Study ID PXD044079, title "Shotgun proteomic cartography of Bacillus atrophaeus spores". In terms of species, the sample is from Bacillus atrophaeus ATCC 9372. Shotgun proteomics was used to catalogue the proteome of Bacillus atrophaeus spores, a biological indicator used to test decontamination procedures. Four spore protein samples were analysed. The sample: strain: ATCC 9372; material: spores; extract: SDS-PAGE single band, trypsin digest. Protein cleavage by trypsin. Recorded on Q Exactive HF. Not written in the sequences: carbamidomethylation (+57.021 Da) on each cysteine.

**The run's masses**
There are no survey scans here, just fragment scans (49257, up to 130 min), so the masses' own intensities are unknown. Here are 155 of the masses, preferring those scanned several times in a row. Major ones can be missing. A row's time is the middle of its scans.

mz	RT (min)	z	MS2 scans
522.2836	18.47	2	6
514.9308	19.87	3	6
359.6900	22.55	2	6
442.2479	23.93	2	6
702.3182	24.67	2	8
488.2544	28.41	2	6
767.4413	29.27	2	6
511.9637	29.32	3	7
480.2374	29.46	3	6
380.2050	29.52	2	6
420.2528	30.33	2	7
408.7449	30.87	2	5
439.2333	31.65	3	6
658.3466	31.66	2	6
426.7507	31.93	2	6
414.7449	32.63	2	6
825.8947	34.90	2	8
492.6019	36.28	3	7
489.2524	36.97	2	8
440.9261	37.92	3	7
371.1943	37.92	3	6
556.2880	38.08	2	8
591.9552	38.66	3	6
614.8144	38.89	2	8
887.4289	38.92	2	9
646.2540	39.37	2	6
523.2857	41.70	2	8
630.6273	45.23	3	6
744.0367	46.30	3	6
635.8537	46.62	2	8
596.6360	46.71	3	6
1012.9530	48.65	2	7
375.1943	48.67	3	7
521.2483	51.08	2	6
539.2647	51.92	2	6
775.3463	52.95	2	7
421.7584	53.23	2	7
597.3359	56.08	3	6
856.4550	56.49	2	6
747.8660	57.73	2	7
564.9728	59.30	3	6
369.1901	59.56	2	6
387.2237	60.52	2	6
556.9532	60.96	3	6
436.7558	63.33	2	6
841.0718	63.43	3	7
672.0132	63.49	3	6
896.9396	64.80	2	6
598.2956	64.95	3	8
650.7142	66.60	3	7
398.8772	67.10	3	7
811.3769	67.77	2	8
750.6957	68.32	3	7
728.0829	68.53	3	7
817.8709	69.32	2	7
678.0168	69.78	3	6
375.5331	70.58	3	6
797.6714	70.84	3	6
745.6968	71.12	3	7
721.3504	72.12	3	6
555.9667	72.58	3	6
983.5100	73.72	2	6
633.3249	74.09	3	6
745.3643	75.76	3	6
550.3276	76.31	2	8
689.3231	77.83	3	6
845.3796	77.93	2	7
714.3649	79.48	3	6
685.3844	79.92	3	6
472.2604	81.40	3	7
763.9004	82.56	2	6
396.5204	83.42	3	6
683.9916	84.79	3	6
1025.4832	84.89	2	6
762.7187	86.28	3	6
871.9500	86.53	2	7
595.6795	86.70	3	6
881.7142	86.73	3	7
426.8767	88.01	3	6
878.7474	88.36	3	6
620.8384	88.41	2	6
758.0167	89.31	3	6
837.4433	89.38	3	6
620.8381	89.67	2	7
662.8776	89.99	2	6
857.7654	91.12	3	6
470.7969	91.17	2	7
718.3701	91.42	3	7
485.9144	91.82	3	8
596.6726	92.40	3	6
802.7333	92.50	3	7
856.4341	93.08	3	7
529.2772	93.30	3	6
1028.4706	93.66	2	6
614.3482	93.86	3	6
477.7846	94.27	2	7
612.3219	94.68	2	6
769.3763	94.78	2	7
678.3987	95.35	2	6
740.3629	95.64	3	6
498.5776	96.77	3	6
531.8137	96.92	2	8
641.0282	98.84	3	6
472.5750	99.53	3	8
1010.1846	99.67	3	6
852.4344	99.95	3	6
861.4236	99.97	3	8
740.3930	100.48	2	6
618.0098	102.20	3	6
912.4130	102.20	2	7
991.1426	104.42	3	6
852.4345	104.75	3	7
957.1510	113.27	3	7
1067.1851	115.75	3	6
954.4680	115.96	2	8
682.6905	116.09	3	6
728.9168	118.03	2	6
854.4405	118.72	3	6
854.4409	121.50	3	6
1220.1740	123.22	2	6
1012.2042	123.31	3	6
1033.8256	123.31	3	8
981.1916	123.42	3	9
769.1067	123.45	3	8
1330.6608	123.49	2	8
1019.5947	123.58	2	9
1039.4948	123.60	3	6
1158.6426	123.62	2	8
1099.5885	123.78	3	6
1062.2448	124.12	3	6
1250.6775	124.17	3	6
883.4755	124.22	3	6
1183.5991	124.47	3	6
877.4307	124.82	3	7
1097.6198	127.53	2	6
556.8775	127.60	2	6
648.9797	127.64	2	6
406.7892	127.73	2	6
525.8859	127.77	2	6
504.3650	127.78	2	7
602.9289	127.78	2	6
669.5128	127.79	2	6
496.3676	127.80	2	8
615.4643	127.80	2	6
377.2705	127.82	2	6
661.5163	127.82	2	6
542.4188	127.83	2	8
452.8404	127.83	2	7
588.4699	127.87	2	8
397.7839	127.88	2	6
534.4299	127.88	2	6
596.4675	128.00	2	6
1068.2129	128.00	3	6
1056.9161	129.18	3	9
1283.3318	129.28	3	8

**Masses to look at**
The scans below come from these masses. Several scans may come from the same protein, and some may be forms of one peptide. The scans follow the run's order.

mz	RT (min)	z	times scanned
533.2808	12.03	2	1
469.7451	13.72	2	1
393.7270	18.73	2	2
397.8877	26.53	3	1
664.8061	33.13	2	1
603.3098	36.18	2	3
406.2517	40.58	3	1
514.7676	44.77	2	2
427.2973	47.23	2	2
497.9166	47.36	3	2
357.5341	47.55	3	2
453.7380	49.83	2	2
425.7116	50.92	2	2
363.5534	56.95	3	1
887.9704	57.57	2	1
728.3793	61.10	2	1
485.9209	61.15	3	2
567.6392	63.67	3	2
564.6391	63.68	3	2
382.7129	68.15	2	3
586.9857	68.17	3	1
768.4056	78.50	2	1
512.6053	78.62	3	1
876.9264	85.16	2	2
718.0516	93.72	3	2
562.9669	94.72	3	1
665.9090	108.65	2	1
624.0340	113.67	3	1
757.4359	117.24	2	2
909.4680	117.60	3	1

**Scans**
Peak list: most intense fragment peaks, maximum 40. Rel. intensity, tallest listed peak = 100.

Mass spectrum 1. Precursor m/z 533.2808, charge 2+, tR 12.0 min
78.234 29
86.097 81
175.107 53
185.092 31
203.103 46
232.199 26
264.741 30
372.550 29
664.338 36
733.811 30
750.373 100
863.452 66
Peaks accounted for:
m/z 750.373: y7
m/z 863.452: y8 +L
m/z 203.103: b2 +TT
m/z 185.092: b2-H2O
m/z 175.107: a2
m/z 86.097: Imm-L/I
Best candidate: TTLSASSDRK
How sure: uncertain

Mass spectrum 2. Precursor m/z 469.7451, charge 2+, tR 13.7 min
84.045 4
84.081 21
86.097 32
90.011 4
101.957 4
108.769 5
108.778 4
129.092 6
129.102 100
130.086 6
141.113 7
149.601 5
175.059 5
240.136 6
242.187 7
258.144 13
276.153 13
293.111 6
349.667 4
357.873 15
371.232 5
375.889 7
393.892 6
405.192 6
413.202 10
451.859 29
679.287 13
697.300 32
Peaks accounted for:
m/z 276.153: y2 +EK
m/z 405.192: y3 +E
m/z 697.300: y5 +EY
m/z 413.202: y6^2 +K
m/z 242.187: b2 +LK
m/z 371.232: b3 +E
m/z 129.102: y1-H2O
m/z 130.086: y1-NH3
m/z 258.144: y2-H2O
m/z 679.287: y5-H2O
m/z 84.045: Imm-E-H2O
m/z 84.081: Imm-K-NH3
m/z 86.097: Imm-L/I
Best candidate: LKEYEEK
How sure: secure

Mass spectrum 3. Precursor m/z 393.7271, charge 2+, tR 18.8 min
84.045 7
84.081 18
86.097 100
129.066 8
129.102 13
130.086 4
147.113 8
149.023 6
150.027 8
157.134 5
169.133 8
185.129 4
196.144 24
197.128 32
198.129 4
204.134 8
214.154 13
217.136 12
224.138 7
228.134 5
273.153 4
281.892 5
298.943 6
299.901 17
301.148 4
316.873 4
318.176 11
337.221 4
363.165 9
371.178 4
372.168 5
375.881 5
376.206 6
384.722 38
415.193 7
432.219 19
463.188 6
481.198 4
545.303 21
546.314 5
Peaks accounted for:
m/z 147.113: y1 +K
m/z 204.134: y2 +G
m/z 318.176: y3 +N
m/z 432.219: y4 +N
m/z 545.303: y5 +L
m/z 273.153: y5^2
m/z 129.102: y1-H2O
m/z 130.086: y1-NH3
m/z 301.148: y3-NH3
m/z 415.193: y4-NH3
m/z 224.138: b2-H2O
m/z 337.221: b3-H2O
m/z 214.154: a2
m/z 384.722: precursor-H2O^2
m/z 228.134: int LN
m/z 84.045: Imm-Q-NH3
m/z 84.081: Imm-K-NH3
m/z 86.097: Imm-L/I
Best candidate: QILNNGK
How sure: secure

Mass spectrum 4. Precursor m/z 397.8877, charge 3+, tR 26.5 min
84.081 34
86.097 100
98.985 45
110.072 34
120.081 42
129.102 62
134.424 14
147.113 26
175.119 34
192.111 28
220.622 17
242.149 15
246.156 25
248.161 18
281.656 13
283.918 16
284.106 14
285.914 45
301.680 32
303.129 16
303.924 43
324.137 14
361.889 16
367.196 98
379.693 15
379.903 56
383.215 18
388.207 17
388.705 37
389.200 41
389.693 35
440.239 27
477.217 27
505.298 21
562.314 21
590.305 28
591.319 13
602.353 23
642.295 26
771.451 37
Peaks accounted for:
m/z 147.113: y1 +K
m/z 248.161: y2 +T
m/z 505.298: y5 +SAV
m/z 602.353: y6 +P
m/z 301.680: y6^2
m/z 590.305: b7
m/z 129.102: y1-H2O
m/z 562.314: a7
m/z 84.081: Imm-K-NH3
m/z 86.097: Imm-L/I
m/z 110.072: Imm-H
Best candidate: GPLHGGAPSAVTK
How sure: probable

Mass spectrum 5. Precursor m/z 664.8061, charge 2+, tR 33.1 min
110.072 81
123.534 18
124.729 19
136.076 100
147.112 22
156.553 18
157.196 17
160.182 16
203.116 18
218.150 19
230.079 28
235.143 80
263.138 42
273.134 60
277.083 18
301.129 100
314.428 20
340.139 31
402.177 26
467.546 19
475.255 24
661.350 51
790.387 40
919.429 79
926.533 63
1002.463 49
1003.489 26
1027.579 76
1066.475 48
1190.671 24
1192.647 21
Peaks accounted for:
m/z 147.112: y1 +K
m/z 218.150: y2 +A
m/z 475.255: y4 +QE
m/z 661.350: y6 +SV
m/z 790.387: y7 +E
m/z 919.429: y8 +E
m/z 1066.475: y9 +M(ox)
m/z 263.138: b2 +VY
m/z 235.143: a2
m/z 277.083: int M(ox)E
m/z 136.076: Imm-Y
Best candidate: VYM(ox)EESVQEAK
How sure: secure

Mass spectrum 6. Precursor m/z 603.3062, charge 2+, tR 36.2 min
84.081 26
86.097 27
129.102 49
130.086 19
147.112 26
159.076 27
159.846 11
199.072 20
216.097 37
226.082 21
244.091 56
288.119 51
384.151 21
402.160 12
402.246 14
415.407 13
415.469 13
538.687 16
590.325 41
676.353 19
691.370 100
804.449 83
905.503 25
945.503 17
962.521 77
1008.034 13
Peaks accounted for:
m/z 402.246: y4
m/z 590.325: y6 +ST
m/z 691.370: y7 +T
m/z 804.449: y8 +L
m/z 905.503: y9 +T
m/z 962.521: y10 +G
m/z 244.091: b2 +NE
m/z 402.160: b4 +GT
m/z 945.503: y10-NH3
m/z 226.082: b2-H2O
m/z 384.151: b4-H2O
m/z 216.097: a2
m/z 159.076: int GT
m/z 288.119: int EGT
m/z 86.097: Imm-L/I
Best candidate: NEGTLTSTGAVR
How sure: probable

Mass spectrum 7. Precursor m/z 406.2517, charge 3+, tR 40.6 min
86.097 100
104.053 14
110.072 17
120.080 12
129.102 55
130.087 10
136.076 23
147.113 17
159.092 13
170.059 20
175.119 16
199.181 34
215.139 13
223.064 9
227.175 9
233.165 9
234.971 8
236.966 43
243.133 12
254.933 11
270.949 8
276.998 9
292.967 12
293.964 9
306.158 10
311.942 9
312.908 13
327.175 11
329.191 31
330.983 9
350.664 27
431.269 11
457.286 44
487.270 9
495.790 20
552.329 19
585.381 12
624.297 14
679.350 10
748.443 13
Peaks accounted for:
m/z 147.113: y1 +K
m/z 457.286: y4 +PGR
m/z 585.381: y5 +K
m/z 748.443: y6 +Y
m/z 431.269: y7^2 +I
m/z 495.790: y8^2 +E
m/z 552.329: y9^2 +L
m/z 227.175: b2 +LL
m/z 129.102: y1-H2O
m/z 130.087: y1-NH3
m/z 487.270: y8-NH3^2
m/z 199.181: a2
m/z 215.139: int LE-CO
m/z 243.133: int LE
m/z 86.097: Imm-L/I
m/z 136.076: Imm-Y
Best candidate: LLEIYKPGRK
How sure: secure

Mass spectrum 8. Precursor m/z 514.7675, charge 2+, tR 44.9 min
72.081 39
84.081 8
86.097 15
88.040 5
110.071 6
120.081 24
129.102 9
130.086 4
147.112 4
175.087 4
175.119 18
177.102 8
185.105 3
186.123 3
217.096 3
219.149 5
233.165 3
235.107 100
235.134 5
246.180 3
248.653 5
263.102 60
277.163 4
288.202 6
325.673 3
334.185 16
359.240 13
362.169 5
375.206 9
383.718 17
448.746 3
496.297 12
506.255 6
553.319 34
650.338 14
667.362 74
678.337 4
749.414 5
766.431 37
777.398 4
Peaks accounted for:
m/z 175.119: y1 +R
m/z 288.202: y2 +L
m/z 359.240: y3 +A
m/z 496.297: y4 +H
m/z 248.653: y4^2
m/z 553.319: y5 +G
m/z 277.163: y5^2
m/z 667.362: y6 +N
m/z 334.185: y6^2
m/z 766.431: y7 +V
m/z 383.718: y7^2
m/z 263.102: b2 +DF
m/z 362.169: b3 +V
m/z 650.338: y6-NH3
m/z 325.673: y6-NH3^2
m/z 375.206: y7-NH3^2
m/z 88.040: a1
m/z 235.107: a2
m/z 506.255: precursor-NH3^2
m/z 72.081: Imm-V
m/z 86.097: Imm-L/I
m/z 110.071: Imm-H
m/z 120.081: Imm-F
Best candidate: DFVNGHALR
How sure: secure

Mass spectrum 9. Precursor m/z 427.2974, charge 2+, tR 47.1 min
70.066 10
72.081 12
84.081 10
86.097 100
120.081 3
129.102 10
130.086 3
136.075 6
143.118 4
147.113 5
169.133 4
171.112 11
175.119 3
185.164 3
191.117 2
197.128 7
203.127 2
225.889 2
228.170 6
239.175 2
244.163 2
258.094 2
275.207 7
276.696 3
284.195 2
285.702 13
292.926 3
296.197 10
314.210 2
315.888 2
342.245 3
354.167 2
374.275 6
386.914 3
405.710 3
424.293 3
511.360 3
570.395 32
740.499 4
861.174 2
Peaks accounted for:
m/z 147.113: y1 +K
m/z 275.207: y2 +K
m/z 374.275: y3 +V
m/z 570.395: y5 +PV
m/z 285.702: y5^2
m/z 342.245: y6^2 +L
m/z 740.499: y7 +G
m/z 171.112: b2 +LG
m/z 284.195: b3 +L
m/z 129.102: y1-H2O
m/z 130.086: y1-NH3
m/z 143.118: a2
m/z 169.133: int PV-CO
m/z 197.128: int PV
m/z 228.170: int VK
m/z 296.197: int PVV
m/z 424.293: int PVVK
m/z 70.066: Imm-P
m/z 72.081: Imm-V
m/z 84.081: Imm-K-NH3
m/z 86.097: Imm-L/I
Best candidate: LGLPVVKK
How sure: secure

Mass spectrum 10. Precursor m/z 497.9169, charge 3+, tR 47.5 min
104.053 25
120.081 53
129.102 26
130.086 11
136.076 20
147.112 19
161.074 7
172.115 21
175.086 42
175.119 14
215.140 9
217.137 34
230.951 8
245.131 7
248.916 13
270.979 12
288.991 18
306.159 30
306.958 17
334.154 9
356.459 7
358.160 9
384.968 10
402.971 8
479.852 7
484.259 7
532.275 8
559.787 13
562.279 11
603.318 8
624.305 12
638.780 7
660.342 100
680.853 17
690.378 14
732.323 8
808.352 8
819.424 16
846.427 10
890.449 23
Peaks accounted for:
m/z 147.112: y1 +K
m/z 562.279: y5
m/z 690.378: y6 +K
m/z 819.424: y7 +E
m/z 890.449: y8 +A
m/z 559.787: y10^2 +DI
m/z 624.305: y11^2 +E
m/z 680.853: y12^2 +L
m/z 245.131: b2 +ML
m/z 129.102: y1-H2O
m/z 130.086: y1-NH3
m/z 217.137: a2
m/z 358.160: int LED
m/z 104.053: Imm-M
Best candidate: MLEDIAEKSQAEK
How sure: secure

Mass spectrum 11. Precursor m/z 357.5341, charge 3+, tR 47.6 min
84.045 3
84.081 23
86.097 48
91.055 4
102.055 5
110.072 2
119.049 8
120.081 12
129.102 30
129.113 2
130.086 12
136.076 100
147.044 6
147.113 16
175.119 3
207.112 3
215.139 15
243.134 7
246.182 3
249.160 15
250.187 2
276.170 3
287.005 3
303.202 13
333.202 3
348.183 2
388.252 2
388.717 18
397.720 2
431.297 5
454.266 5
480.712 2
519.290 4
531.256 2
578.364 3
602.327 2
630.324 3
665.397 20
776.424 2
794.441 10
Peaks accounted for:
m/z 147.113: y1 +K
m/z 246.182: y2 +V
m/z 303.202: y3 +G
m/z 431.297: y4 +K
m/z 578.364: y5 +F
m/z 665.397: y6 +S
m/z 333.202: y6^2
m/z 794.441: y7 +E
m/z 397.720: y7^2
m/z 454.266: y8^2 +L
m/z 129.102: y1-H2O
m/z 130.086: y1-NH3
m/z 776.424: y7-H2O
m/z 388.717: y7-H2O^2
m/z 249.160: a2
m/z 215.139: int LE-CO
m/z 243.134: int LE
m/z 276.170: int FK
m/z 84.045: Imm-E-H2O
m/z 84.081: Imm-K-NH3
m/z 86.097: Imm-L/I
m/z 102.055: Imm-E
m/z 120.081: Imm-F
m/z 136.076: Imm-Y
Best candidate: YLESFKGVK
How sure: secure

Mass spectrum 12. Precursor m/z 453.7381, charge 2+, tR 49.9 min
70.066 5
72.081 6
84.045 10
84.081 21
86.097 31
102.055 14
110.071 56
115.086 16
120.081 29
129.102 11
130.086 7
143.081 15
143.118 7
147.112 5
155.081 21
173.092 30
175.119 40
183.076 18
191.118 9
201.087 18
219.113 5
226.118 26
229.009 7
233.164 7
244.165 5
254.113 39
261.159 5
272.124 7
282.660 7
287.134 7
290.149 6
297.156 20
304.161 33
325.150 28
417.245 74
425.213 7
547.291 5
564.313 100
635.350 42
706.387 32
Peaks accounted for:
m/z 175.119: y1 +R
m/z 304.161: y2 +E
m/z 417.245: y3 +I
m/z 564.313: y4 +F
m/z 282.660: y4^2
m/z 635.350: y5 +A
m/z 706.387: y6 +A
m/z 201.087: b2 +EA
m/z 272.124: b3 +A
m/z 287.134: y2-NH3
m/z 547.291: y4-NH3
m/z 183.076: b2-H2O
m/z 254.113: b3-H2O
m/z 325.150: b4-H2O
m/z 102.055: a1
m/z 173.092: a2
m/z 115.086: int AA-CO
m/z 143.081: int AA
m/z 191.118: int AF-CO
m/z 219.113: int AF
m/z 233.164: int FI-CO
m/z 261.159: int FI
m/z 290.149: int AAF
m/z 84.045: Imm-E-H2O
m/z 86.097: Imm-L/I
m/z 120.081: Imm-F
Best candidate: EAAAFIER
How sure: secure

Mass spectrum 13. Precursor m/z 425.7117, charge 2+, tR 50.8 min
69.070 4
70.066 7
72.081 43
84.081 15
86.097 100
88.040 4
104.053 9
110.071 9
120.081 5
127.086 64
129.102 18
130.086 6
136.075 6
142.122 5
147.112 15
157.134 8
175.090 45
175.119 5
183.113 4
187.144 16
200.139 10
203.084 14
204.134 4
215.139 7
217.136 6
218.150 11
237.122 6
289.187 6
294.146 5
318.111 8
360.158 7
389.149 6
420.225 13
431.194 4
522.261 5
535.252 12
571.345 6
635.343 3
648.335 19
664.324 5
Peaks accounted for:
m/z 147.112: y1 +K
m/z 218.150: y2 +A
m/z 289.187: y3 +A
m/z 420.225: y4 +M
m/z 535.252: y5 +D
m/z 648.335: y6 +I
m/z 203.084: b2 +AM
m/z 431.194: b4 +ID
m/z 129.102: y1-H2O
m/z 130.086: y1-NH3
m/z 200.139: y2-H2O
m/z 175.090: a2
m/z 318.111: int DMA
m/z 360.158: int MID
m/z 389.149: int DMAA
m/z 84.081: Imm-K-NH3
m/z 86.097: Imm-L/I
m/z 88.040: Imm-D
m/z 104.053: Imm-M
Best candidate: AMIDMAAK
How sure: secure

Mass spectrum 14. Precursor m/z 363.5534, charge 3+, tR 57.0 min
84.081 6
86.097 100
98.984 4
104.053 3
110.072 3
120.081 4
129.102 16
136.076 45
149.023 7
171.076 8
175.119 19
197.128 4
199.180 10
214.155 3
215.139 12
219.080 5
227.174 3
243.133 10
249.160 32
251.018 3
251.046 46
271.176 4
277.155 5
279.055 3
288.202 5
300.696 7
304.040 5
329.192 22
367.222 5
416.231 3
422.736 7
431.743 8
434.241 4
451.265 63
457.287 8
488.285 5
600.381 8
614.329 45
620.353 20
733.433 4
Relative to scan 7, this peptide measures about 128.09 Da lighter. Recurring here: scan 7's b2. Shifted by that mass, divided by the ion's charge: scan 7's y4 to 329.192 (y3 here), y5 to 457.287 (y4 here), y6 to 620.353 (y5 here), y7^2 to 367.222 (y6^2 here), y8^2 to 431.743 (y7^2 here).
Peaks accounted for:
m/z 175.119: y1 +R
m/z 329.192: y3 +PG
m/z 457.287: y4 +K
m/z 620.353: y5 +Y
m/z 733.433: y6 +I
m/z 367.222: y6^2
m/z 431.743: y7^2 +E
m/z 488.285: y8^2 +L
m/z 227.174: b2 +LL
m/z 422.736: y7-H2O^2
m/z 199.180: a2
m/z 215.139: int LE-CO
m/z 243.133: int LE
m/z 249.160: int IY-CO
m/z 277.155: int IY
m/z 84.081: Imm-K-NH3
m/z 86.097: Imm-L/I
m/z 136.076: Imm-Y
Best candidate: LLEIYKPGR
How sure: secure

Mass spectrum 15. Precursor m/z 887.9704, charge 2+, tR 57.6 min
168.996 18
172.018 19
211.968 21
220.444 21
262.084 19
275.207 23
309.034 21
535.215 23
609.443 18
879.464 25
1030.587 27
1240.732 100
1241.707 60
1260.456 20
Peaks accounted for:
m/z 275.207: y2 +KK
m/z 1030.587: y10
m/z 1240.732: y12 +PI
m/z 535.215: b5
m/z 879.464: precursor-NH3^2
m/z 262.084: int M(ox)N
Best candidate: TAM(ox)NTPIQGSAADIIKK
How sure: uncertain

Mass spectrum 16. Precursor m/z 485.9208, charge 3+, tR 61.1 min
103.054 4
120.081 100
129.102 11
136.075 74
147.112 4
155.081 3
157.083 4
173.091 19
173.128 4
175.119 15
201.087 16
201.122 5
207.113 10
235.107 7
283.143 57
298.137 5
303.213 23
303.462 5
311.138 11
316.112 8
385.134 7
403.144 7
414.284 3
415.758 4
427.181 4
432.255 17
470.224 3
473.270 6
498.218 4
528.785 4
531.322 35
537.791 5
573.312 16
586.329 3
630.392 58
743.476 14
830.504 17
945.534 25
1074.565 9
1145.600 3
Peaks accounted for:
m/z 175.119: y1 +R
m/z 303.213: y2 +K
m/z 432.255: y3 +E
m/z 531.322: y4 +V
m/z 630.392: y5 +V
m/z 743.476: y6 +I
m/z 830.504: y7 +S
m/z 415.758: y7^2
m/z 945.534: y8 +D
m/z 473.270: y8^2
m/z 537.791: y9^2 +E
m/z 573.312: y10^2 +A
m/z 311.138: b2 +FY
m/z 528.785: y9-H2O^2
m/z 283.143: a2
m/z 173.091: int AE-CO
m/z 173.128: int SI-CO
m/z 201.087: int AE
m/z 201.122: int SI
m/z 207.113: int YA-CO
m/z 235.107: int YA
m/z 316.112: int AED
m/z 403.144: int AEDS
m/z 120.081: Imm-F
m/z 136.075: Imm-Y
Best candidate: FYAEDSIVVEKR
How sure: secure

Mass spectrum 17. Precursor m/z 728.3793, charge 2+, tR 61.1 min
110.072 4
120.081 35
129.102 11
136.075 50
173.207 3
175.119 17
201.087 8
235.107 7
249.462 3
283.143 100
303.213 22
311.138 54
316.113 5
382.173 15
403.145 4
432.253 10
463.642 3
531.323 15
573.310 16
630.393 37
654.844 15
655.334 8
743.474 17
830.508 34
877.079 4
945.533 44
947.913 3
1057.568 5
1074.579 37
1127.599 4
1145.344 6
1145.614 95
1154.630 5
Same neutral mass as scan 16, in a different charge state and at about the same time. Shared peaks include scan 16's y2, y3, y4, y5, y6, y7, y8 and y10^2.
Peaks accounted for:
m/z 175.119: y1 +R
m/z 303.213: y2 +K
m/z 432.253: y3 +E
m/z 531.323: y4 +V
m/z 630.393: y5 +V
m/z 743.474: y6 +I
m/z 830.508: y7 +S
m/z 945.533: y8 +D
m/z 1074.579: y9 +E
m/z 1145.614: y10 +A
m/z 573.310: y10^2
m/z 654.844: y11^2 +Y
m/z 311.138: b2 +FY
m/z 382.173: b3 +A
m/z 1127.599: y10-H2O
m/z 283.143: a2
m/z 201.087: int AE
m/z 235.107: int YA
m/z 316.113: int AED
m/z 403.145: int AEDS
m/z 120.081: Imm-F
m/z 136.075: Imm-Y
Best candidate: FYAEDSIVVEKR
How sure: secure

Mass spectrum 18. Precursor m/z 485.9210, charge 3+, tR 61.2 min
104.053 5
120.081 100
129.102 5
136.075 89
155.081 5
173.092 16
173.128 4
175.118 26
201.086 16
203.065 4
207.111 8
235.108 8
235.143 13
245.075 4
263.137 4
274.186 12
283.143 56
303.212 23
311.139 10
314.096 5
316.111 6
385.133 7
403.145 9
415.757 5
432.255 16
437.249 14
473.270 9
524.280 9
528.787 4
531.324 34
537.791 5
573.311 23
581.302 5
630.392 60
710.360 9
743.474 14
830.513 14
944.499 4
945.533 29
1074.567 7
Same precursor as scan 16 and at about the same time. Shared peaks include scan 16's y5, y6, y7, y7^2, y8, y8^2, y9^2 and y10^2.
Peaks accounted for:
m/z 175.118: y1 +R
m/z 303.212: y2 +K
m/z 432.255: y3 +E
m/z 531.324: y4 +V
m/z 630.392: y5 +V
m/z 743.474: y6 +I
m/z 830.513: y7 +S
m/z 415.757: y7^2
m/z 945.533: y8 +D
m/z 473.270: y8^2
m/z 1074.567: y9 +E
m/z 537.791: y9^2
m/z 573.311: y10^2 +A
m/z 311.139: b2 +FY
m/z 528.787: y9-H2O^2
m/z 283.143: a2
m/z 173.092: int AE-CO
m/z 201.086: int AE
m/z 203.065: int DS
m/z 207.111: int YA-CO
m/z 235.108: int YA
m/z 245.075: int ED
m/z 316.111: int AED
m/z 403.145: int AEDS
m/z 120.081: Imm-F
m/z 136.075: Imm-Y
Best candidate: FYAEDSIVVEKR
How sure: secure

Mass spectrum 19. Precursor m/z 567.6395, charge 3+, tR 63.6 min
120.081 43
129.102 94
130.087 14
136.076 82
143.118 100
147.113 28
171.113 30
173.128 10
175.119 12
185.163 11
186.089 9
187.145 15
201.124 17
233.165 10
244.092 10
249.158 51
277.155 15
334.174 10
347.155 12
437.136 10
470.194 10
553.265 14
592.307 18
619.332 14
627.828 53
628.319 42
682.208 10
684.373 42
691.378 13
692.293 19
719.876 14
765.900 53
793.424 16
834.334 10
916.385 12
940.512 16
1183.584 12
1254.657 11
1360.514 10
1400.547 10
Peaks accounted for:
m/z 147.113: y1 +K
m/z 940.512: y7
m/z 592.307: y9^2 +NE
m/z 1254.657: y10 +A
m/z 627.828: y10^2
m/z 684.373: y11^2 +L
m/z 765.900: y12^2 +Y
m/z 171.113: b2 +AV
m/z 334.174: b3 +Y
m/z 129.102: y1-H2O
m/z 130.087: y1-NH3
m/z 143.118: a2
m/z 186.089: int AN
m/z 244.092: int NE
m/z 249.158: int YL-CO
m/z 277.155: int YL
m/z 120.081: Imm-F
m/z 136.076: Imm-Y
Best candidate: AVYLANEFKENFKK
How sure: probable

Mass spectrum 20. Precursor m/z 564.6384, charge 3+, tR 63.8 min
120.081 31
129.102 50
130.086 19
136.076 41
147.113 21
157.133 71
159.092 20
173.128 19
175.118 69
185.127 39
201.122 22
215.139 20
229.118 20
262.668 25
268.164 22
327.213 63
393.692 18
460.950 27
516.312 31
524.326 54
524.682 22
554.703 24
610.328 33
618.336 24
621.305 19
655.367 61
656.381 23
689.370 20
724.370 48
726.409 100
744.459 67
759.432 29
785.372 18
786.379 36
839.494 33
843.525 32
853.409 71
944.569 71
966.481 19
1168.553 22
Peaks accounted for:
m/z 175.118: y1 +R
m/z 524.326: y4 +HLV
m/z 262.668: y4^2
m/z 655.367: y5 +M
m/z 726.409: y6 +A
m/z 839.494: y7 +L
m/z 327.213: b3 +RAV
m/z 610.328: b6 +PGE
m/z 724.370: b7 +N
m/z 853.409: b8 +E
m/z 966.481: b9 +L
m/z 1168.553: b11 +AM
m/z 268.164: int AVP
Best candidate: RAVPGENELAMHLVR
How sure: secure

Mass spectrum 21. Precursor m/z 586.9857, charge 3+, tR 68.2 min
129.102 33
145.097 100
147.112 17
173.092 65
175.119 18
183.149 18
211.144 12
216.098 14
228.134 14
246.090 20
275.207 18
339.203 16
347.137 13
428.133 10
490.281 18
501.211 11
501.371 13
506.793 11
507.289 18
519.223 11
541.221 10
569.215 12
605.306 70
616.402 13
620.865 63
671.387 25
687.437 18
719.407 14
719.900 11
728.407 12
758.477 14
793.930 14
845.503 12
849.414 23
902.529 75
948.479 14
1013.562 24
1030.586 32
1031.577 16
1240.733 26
Peaks accounted for:
m/z 147.112: y1 +K
m/z 275.207: y2 +K
m/z 501.371: y4 +II
m/z 616.402: y5 +D
m/z 687.437: y6 +A
m/z 758.477: y7 +A
m/z 845.503: y8 +S
m/z 902.529: y9 +G
m/z 1030.586: y10 +Q
m/z 1240.733: y12 +PI
m/z 620.865: y12^2
m/z 671.387: y13^2 +T
m/z 728.407: y14^2 +N
m/z 793.930: y15^2 +M
m/z 173.092: b2 +TA
m/z 519.223: b5 +MNT
m/z 129.102: y1-H2O
m/z 1013.562: y10-NH3
m/z 506.793: y10-H2O^2
m/z 507.289: y10-NH3^2
m/z 719.407: y14-H2O^2
m/z 719.900: y14-NH3^2
m/z 501.211: b5-H2O
m/z 145.097: a2
m/z 183.149: int PI-CO
m/z 211.144: int PI
m/z 216.098: int NT
m/z 246.090: int MN
m/z 339.203: int PIQ
m/z 347.137: int MNT
Best candidate: TAMNTPIQGSAADIIKK
How sure: secure

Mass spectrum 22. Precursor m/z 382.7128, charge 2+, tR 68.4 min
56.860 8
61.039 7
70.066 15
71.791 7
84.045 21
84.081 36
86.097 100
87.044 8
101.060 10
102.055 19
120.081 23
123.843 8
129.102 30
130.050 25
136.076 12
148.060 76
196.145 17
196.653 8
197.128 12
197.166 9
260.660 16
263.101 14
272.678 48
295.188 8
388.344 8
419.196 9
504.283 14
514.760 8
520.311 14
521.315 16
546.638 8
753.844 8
Peaks accounted for: no assignments
Best candidate: none found

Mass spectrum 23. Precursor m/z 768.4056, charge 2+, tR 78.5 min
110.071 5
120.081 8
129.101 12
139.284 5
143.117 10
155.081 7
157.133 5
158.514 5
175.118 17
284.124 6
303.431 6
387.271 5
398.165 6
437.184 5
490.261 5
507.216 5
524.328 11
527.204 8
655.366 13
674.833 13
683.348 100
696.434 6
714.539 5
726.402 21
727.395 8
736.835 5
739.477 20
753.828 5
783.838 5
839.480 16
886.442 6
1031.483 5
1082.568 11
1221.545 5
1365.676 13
Against scan 20, the neutral mass is about 156.10 Da lighter. The peaks in common include scan 20's y1, y4, y5, y6 and y7.
Peaks accounted for:
m/z 175.118: y1 +R
m/z 387.271: y3 +LV
m/z 524.328: y4 +H
m/z 655.366: y5 +M
m/z 726.402: y6 +A
m/z 839.480: y7 +L
m/z 1082.568: y9 +NE
m/z 1365.676: y12 +PGE
m/z 683.348: y12^2
m/z 674.833: y12-NH3^2
m/z 143.117: a2
m/z 155.081: int PG
m/z 284.124: int PGE
m/z 398.165: int PGEN
m/z 527.204: int PGENE
m/z 110.071: Imm-H
Best candidate: AVPGENELAMHLVR
How sure: secure

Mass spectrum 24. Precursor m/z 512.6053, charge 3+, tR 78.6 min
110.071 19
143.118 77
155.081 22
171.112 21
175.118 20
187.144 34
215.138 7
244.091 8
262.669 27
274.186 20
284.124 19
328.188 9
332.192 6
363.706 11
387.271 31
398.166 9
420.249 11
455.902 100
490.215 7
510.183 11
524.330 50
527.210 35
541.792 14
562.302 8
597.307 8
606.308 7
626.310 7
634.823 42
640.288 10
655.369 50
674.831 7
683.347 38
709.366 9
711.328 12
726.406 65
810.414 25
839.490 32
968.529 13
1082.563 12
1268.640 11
The same neutral mass as scan 23, in a different charge state and at about the same time. The peaks in common include scan 23's y1, y3, y4, y5, y6, y7 and y12^2.
Peaks accounted for:
m/z 175.118: y1 +R
m/z 274.186: y2 +V
m/z 387.271: y3 +L
m/z 524.330: y4 +H
m/z 262.669: y4^2
m/z 655.369: y5 +M
m/z 328.188: y5^2
m/z 726.406: y6 +A
m/z 363.706: y6^2
m/z 839.490: y7 +L
m/z 420.249: y7^2
m/z 968.529: y8 +E
m/z 541.792: y9^2 +N
m/z 606.308: y10^2 +E
m/z 1268.640: y11 +G
m/z 634.823: y11^2
m/z 683.347: y12^2 +P
m/z 455.902: y12^3
m/z 171.112: b2 +AV
m/z 597.307: y10-H2O^2
m/z 626.310: y11-NH3^2
m/z 674.831: y12-NH3^2
m/z 143.118: a2
m/z 155.081: int PG
m/z 244.091: int EN
m/z 284.124: int PGE
m/z 398.166: int PGEN
m/z 527.210: int PGENE
m/z 640.288: int PGENEL
m/z 110.071: Imm-H
Best candidate: AVPGENELAMHLVR
How sure: secure
Likely co-fragmented peptide: TLTFMVGGAK (2+, m/z 512.78): b2 215.138, y4 332.192, y6 562.302, y7 709.366, y8 810.414

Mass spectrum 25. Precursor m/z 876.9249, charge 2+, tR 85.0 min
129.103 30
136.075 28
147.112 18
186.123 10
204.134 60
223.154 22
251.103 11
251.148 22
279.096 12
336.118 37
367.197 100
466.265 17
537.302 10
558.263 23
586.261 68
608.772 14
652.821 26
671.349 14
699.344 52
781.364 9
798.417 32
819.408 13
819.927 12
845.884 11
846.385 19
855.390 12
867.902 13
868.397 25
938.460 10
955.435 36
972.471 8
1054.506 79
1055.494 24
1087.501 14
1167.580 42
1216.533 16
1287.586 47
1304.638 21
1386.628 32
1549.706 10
Peaks accounted for:
m/z 147.112: y1 +K
m/z 204.134: y2 +G
m/z 367.197: y3 +Y
m/z 466.265: y4 +V
m/z 537.302: y5 +A
m/z 781.364: y7 +DE
m/z 868.397: y8 +S
m/z 955.435: y9 +S
m/z 1054.506: y10 +V
m/z 1167.580: y11 +I
m/z 1304.638: y12 +H
m/z 652.821: y12^2
m/z 819.408: y15^2 +YGL
m/z 279.096: b2 +DY
m/z 336.118: b3 +G
m/z 586.261: b5 +LH
m/z 699.344: b6 +I
m/z 798.417: b7 +V
m/z 972.471: b9 +SS
m/z 1087.501: b10 +D
m/z 1216.533: b11 +E
m/z 608.772: b11^2
m/z 1287.586: b12 +A
m/z 1386.628: b13 +V
m/z 1549.706: b14 +Y
m/z 129.103: y1-H2O
m/z 186.123: y2-H2O
m/z 251.103: a2
m/z 558.263: a5
m/z 671.349: a6
m/z 223.154: int LH-CO
m/z 251.148: int LH
m/z 136.075: Imm-Y
Best candidate: DYGLHIVSSDEAVYGK
How sure: secure

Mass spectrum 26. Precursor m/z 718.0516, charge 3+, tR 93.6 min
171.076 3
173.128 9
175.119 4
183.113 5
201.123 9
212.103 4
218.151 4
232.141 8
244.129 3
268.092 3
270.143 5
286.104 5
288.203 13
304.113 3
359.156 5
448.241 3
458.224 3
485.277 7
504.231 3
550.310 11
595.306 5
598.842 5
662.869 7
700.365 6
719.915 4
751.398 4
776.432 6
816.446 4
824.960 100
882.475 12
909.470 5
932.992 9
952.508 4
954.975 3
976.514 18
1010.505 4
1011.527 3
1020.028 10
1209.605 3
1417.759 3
Peaks accounted for:
m/z 175.119: y1 +R
m/z 232.141: y2 +G
m/z 485.277: y8^2
m/z 598.842: y10^2 +NI
m/z 662.869: y11^2 +Q
m/z 776.432: y13^2 +NL
m/z 824.960: y14^2 +P
m/z 882.475: y15^2 +D
m/z 932.992: y16^2 +T
m/z 976.514: y17^2 +S
m/z 1020.028: y18^2 +S
m/z 201.123: b2 +LS
m/z 504.231: b5 +STD
m/z 816.446: y14-NH3^2
m/z 1011.527: y18-NH3^2
m/z 183.113: b2-H2O
m/z 270.143: b3-H2O
m/z 173.128: a2
m/z 212.103: int PN
m/z 286.104: int STD-H2O
m/z 304.113: int STD
Best candidate: LSSTDPNLQNIPIRLEEGR
How sure: secure
Likely co-fragmented peptide: SGVDVIYHAAGATGTGVFTEAK (3+, m/z 717.70): y2 218.151, b3 244.129, b4 359.156, y4 448.241, b5 458.224, y5 595.306, y7 751.398, y9 909.470, y13 1209.605

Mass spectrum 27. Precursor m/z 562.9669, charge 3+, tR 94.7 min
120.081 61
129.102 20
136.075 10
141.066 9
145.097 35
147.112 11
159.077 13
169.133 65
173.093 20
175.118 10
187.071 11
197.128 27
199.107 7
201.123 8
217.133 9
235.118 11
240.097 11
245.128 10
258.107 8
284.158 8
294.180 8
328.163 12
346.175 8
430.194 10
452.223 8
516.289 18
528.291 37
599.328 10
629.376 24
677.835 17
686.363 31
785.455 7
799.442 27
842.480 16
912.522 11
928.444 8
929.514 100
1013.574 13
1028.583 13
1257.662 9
Peaks accounted for:
m/z 147.112: y1 +K
m/z 294.180: y2 +F
m/z 528.291: y4 +PH
m/z 599.328: y5 +A
m/z 686.363: y6 +S
m/z 799.442: y7 +L
m/z 912.522: y8 +I
m/z 1013.574: y9 +T
m/z 173.093: b2 +TA
m/z 430.194: b4 +EQ
m/z 129.102: y1-H2O
m/z 145.097: a2
m/z 328.163: int PFT-H2O
m/z 346.175: int PFT
m/z 120.081: Imm-F
Best candidate: TAEQPFTILSAPHFK
How sure: secure

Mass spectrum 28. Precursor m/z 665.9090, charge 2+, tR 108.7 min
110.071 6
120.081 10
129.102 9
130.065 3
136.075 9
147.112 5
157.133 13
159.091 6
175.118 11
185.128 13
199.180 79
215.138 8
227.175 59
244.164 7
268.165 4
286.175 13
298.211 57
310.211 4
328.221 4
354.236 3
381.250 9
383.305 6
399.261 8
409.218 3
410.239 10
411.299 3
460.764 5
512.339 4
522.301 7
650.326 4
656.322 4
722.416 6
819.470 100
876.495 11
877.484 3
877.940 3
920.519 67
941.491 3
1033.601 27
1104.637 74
Peaks accounted for:
m/z 175.118: y1 +R
m/z 409.218: y3 +AY
m/z 522.301: y4 +I
m/z 722.416: y6 +SI
m/z 819.470: y7 +P
m/z 410.239: y7^2
m/z 920.519: y8 +T
m/z 460.764: y8^2
m/z 1033.601: y9 +I
m/z 1104.637: y10 +A
m/z 227.175: b2 +LI
m/z 298.211: b3 +A
m/z 411.299: b4 +I
m/z 512.339: b5 +T
m/z 199.180: a2
m/z 157.133: int IA-CO
m/z 185.128: int IA
m/z 215.138: int IT
m/z 268.165: int AIT-H2O
m/z 286.175: int AIT
m/z 399.261: int IAIT
m/z 136.075: Imm-Y
Best candidate: LIAITPSIIAYR
How sure: secure

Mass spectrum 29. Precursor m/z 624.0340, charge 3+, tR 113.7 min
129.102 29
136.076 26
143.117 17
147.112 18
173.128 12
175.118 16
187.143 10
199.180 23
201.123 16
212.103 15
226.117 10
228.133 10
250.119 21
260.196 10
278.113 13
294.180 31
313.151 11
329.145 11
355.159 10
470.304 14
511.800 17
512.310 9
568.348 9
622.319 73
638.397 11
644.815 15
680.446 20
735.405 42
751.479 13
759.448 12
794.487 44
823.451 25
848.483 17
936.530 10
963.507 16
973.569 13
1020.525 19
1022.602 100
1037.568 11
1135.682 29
Peaks accounted for:
m/z 147.112: y1 +K
m/z 294.180: y2 +F
m/z 622.319: y6
m/z 735.405: y7 +L
m/z 848.483: y8 +L
m/z 963.507: y9 +D
m/z 201.123: b2 +TV
m/z 470.304: b4 +RL
m/z 680.446: b6 +PL
m/z 794.487: b7 +N
m/z 1022.602: b9 +LD
m/z 511.800: b9^2
m/z 1135.682: b10 +L
m/z 568.348: b10^2
m/z 129.102: y1-H2O
m/z 173.128: a2
m/z 228.133: int LN
m/z 329.145: int GAAE
Best candidate: TVRLPLNLDLLGAAEFK
How sure: secure

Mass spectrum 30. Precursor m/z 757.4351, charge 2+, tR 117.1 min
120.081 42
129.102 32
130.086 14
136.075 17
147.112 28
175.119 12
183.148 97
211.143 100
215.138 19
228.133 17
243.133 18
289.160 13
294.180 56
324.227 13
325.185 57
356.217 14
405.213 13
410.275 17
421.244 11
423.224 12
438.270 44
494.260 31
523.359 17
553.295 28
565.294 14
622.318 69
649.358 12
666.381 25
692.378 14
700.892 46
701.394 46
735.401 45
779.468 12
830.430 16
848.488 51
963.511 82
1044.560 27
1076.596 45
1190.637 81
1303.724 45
Relative to scan 29, the neutral mass is about 356.22 Da lighter. The peaks in common include that scan's y1, y2, y6, y7, y8 and y9. Moved by the same mass: that scan's b6 to 324.227 (b3 here), b7 to 438.270 (b4 here), b9 to 666.381 (b6 here), b10 to 779.468 (b7 here).
Peaks accounted for:
m/z 147.112: y1 +K
m/z 294.180: y2 +F
m/z 423.224: y3 +E
m/z 494.260: y4 +A
m/z 565.294: y5 +A
m/z 622.318: y6 +G
m/z 735.401: y7 +L
m/z 848.488: y8 +L
m/z 963.511: y9 +D
m/z 1076.596: y10 +L
m/z 1190.637: y11 +N
m/z 1303.724: y12 +L
m/z 700.892: y13^2 +P
m/z 211.143: b2 +LP
m/z 324.227: b3 +L
m/z 438.270: b4 +N
m/z 666.381: b6 +LD
m/z 779.468: b7 +L
m/z 129.102: y1-H2O
m/z 130.086: y1-NH3
m/z 405.213: y3-H2O
m/z 692.378: y13-NH3^2
m/z 421.244: b4-NH3
m/z 649.358: b6-NH3
m/z 183.148: a2
m/z 410.275: a4
m/z 228.133: int LN
m/z 325.185: int PLN
m/z 553.295: int PLNLD
m/z 120.081: Imm-F
m/z 701.394: y13^2 iso1
Best candidate: LPLNLDLLGAAEFK
How sure: secure

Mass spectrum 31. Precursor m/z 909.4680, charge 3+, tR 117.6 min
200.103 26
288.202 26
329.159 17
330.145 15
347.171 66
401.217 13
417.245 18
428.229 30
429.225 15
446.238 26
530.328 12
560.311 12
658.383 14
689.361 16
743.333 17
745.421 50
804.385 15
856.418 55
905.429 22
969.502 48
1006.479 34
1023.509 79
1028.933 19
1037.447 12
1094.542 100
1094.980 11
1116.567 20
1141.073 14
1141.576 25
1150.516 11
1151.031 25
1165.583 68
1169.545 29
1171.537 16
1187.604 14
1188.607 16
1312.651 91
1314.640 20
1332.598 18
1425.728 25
Peaks accounted for:
m/z 288.202: y2 +LR
m/z 417.245: y3 +E
m/z 530.328: y4 +I
m/z 658.383: y5 +Q
m/z 745.421: y6 +S
m/z 1023.509: y8 +DY
m/z 1094.542: y9 +A
m/z 1165.583: y10 +A
m/z 1312.651: y11 +F
m/z 1425.728: y12 +I
m/z 1141.073: y19^2
m/z 200.103: b2 +QA
m/z 347.171: b3 +F
m/z 446.238: b4 +V
m/z 1006.479: y8-NH3
m/z 329.159: b3-H2O
m/z 330.145: b3-NH3
m/z 428.229: b4-H2O
m/z 1171.537: b10-NH3
m/z 743.333: int PSEKDW
m/z 1141.576: y19^2 iso1
Best candidate: QAFVPSEKDWLIFAADYSQIELR
How sure: secure

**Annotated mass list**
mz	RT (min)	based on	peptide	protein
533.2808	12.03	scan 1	TTLSASSDRK (uncertain)	pckA, if the peptide is right
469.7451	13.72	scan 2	LKEYEEK	polA
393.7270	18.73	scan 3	QILNNGK	YuaB (A0ABM5M073)
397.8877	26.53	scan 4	GPLHGGAPSAVTK	Citrate synthase (A0ABM5LU94)
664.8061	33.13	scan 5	VYM(ox)EESVQEAK	polA
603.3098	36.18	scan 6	NEGTLTSTGAVR	pckA
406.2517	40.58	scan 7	LLEIYKPGRK	Citrate synthase (A0ABM5LU94)
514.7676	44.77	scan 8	DFVNGHALR	YuaB (A0ABM5M073)
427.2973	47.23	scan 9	LGLPVVKK	polA
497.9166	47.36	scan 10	MLEDIAEKSQAEK	Citrate synthase (A0ABM5LU94)
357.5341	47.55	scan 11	YLESFKGVK	polA
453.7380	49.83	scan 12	EAAAFIER	polA
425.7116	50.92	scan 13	AMIDMAAK	polA
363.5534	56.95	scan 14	LLEIYKPGR	Citrate synthase (A0ABM5LU94)
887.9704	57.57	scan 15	TAM(ox)NTPIQGSAADIIKK (uncertain)	polA, if the peptide is right
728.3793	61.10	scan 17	FYAEDSIVVEKR	YuaB (A0ABM5M073)
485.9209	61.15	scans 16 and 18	FYAEDSIVVEKR	YuaB (A0ABM5M073)
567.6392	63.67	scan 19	AVYLANEFKENFKK	pckA
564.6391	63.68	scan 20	RAVPGENELAMHLVR	polA
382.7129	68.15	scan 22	not assigned	-
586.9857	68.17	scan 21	TAMNTPIQGSAADIIKK	polA
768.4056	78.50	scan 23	AVPGENELAMHLVR	polA
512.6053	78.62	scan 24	AVPGENELAMHLVR	polA
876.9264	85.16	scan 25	DYGLHIVSSDEAVYGK	polA
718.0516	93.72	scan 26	LSSTDPNLQNIPIRLEEGR	polA
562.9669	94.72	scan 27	TAEQPFTILSAPHFK	pckA
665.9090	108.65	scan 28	LIAITPSIIAYR	Citrate synthase (A0ABM5LU94)
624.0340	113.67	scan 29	TVRLPLNLDLLGAAEFK	YuaB (A0ABM5M073)
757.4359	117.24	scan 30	LPLNLDLLGAAEFK	YuaB (A0ABM5M073)
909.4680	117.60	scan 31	QAFVPSEKDWLIFAADYSQIELR	polA

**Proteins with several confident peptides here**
- Scans 2, 5, 9, 11, 12, 13, 20, 21, 23, 24, 25, 26 and 31: 12 peptides of DNA polymerase I (polA, A0ABN3ZCW4). These scans cover residues 420-435, 439-453, 515-521, 546-553, 620-638, 642-664, 735-762 and 794-818 of its 880 residues. Scan 15 may belong here too.
- Scans 3, 8, 16, 17, 18, 29 and 30: 5 peptides of YuaB (BATR1942_13355, A0ABM5M073). These scans cover residues 94-102, 105-128 and 157-168 of its 179 residues.
- Scans 4, 7, 10, 14 and 28: 5 peptides of Citrate synthase (BATR1942_02320, A0ABM5LU94). These scans cover residues 118-129, 210-235 and 292-301 of its 362 residues.
- Scans 6, 19 and 27: 3 peptides of Phosphoenolpyruvate carboxykinase (ATP) (pckA, A0ABM5M016). These scans cover residues 36-47, 148-162 and 499-512 of its 527 residues. Scan 1 may belong here too.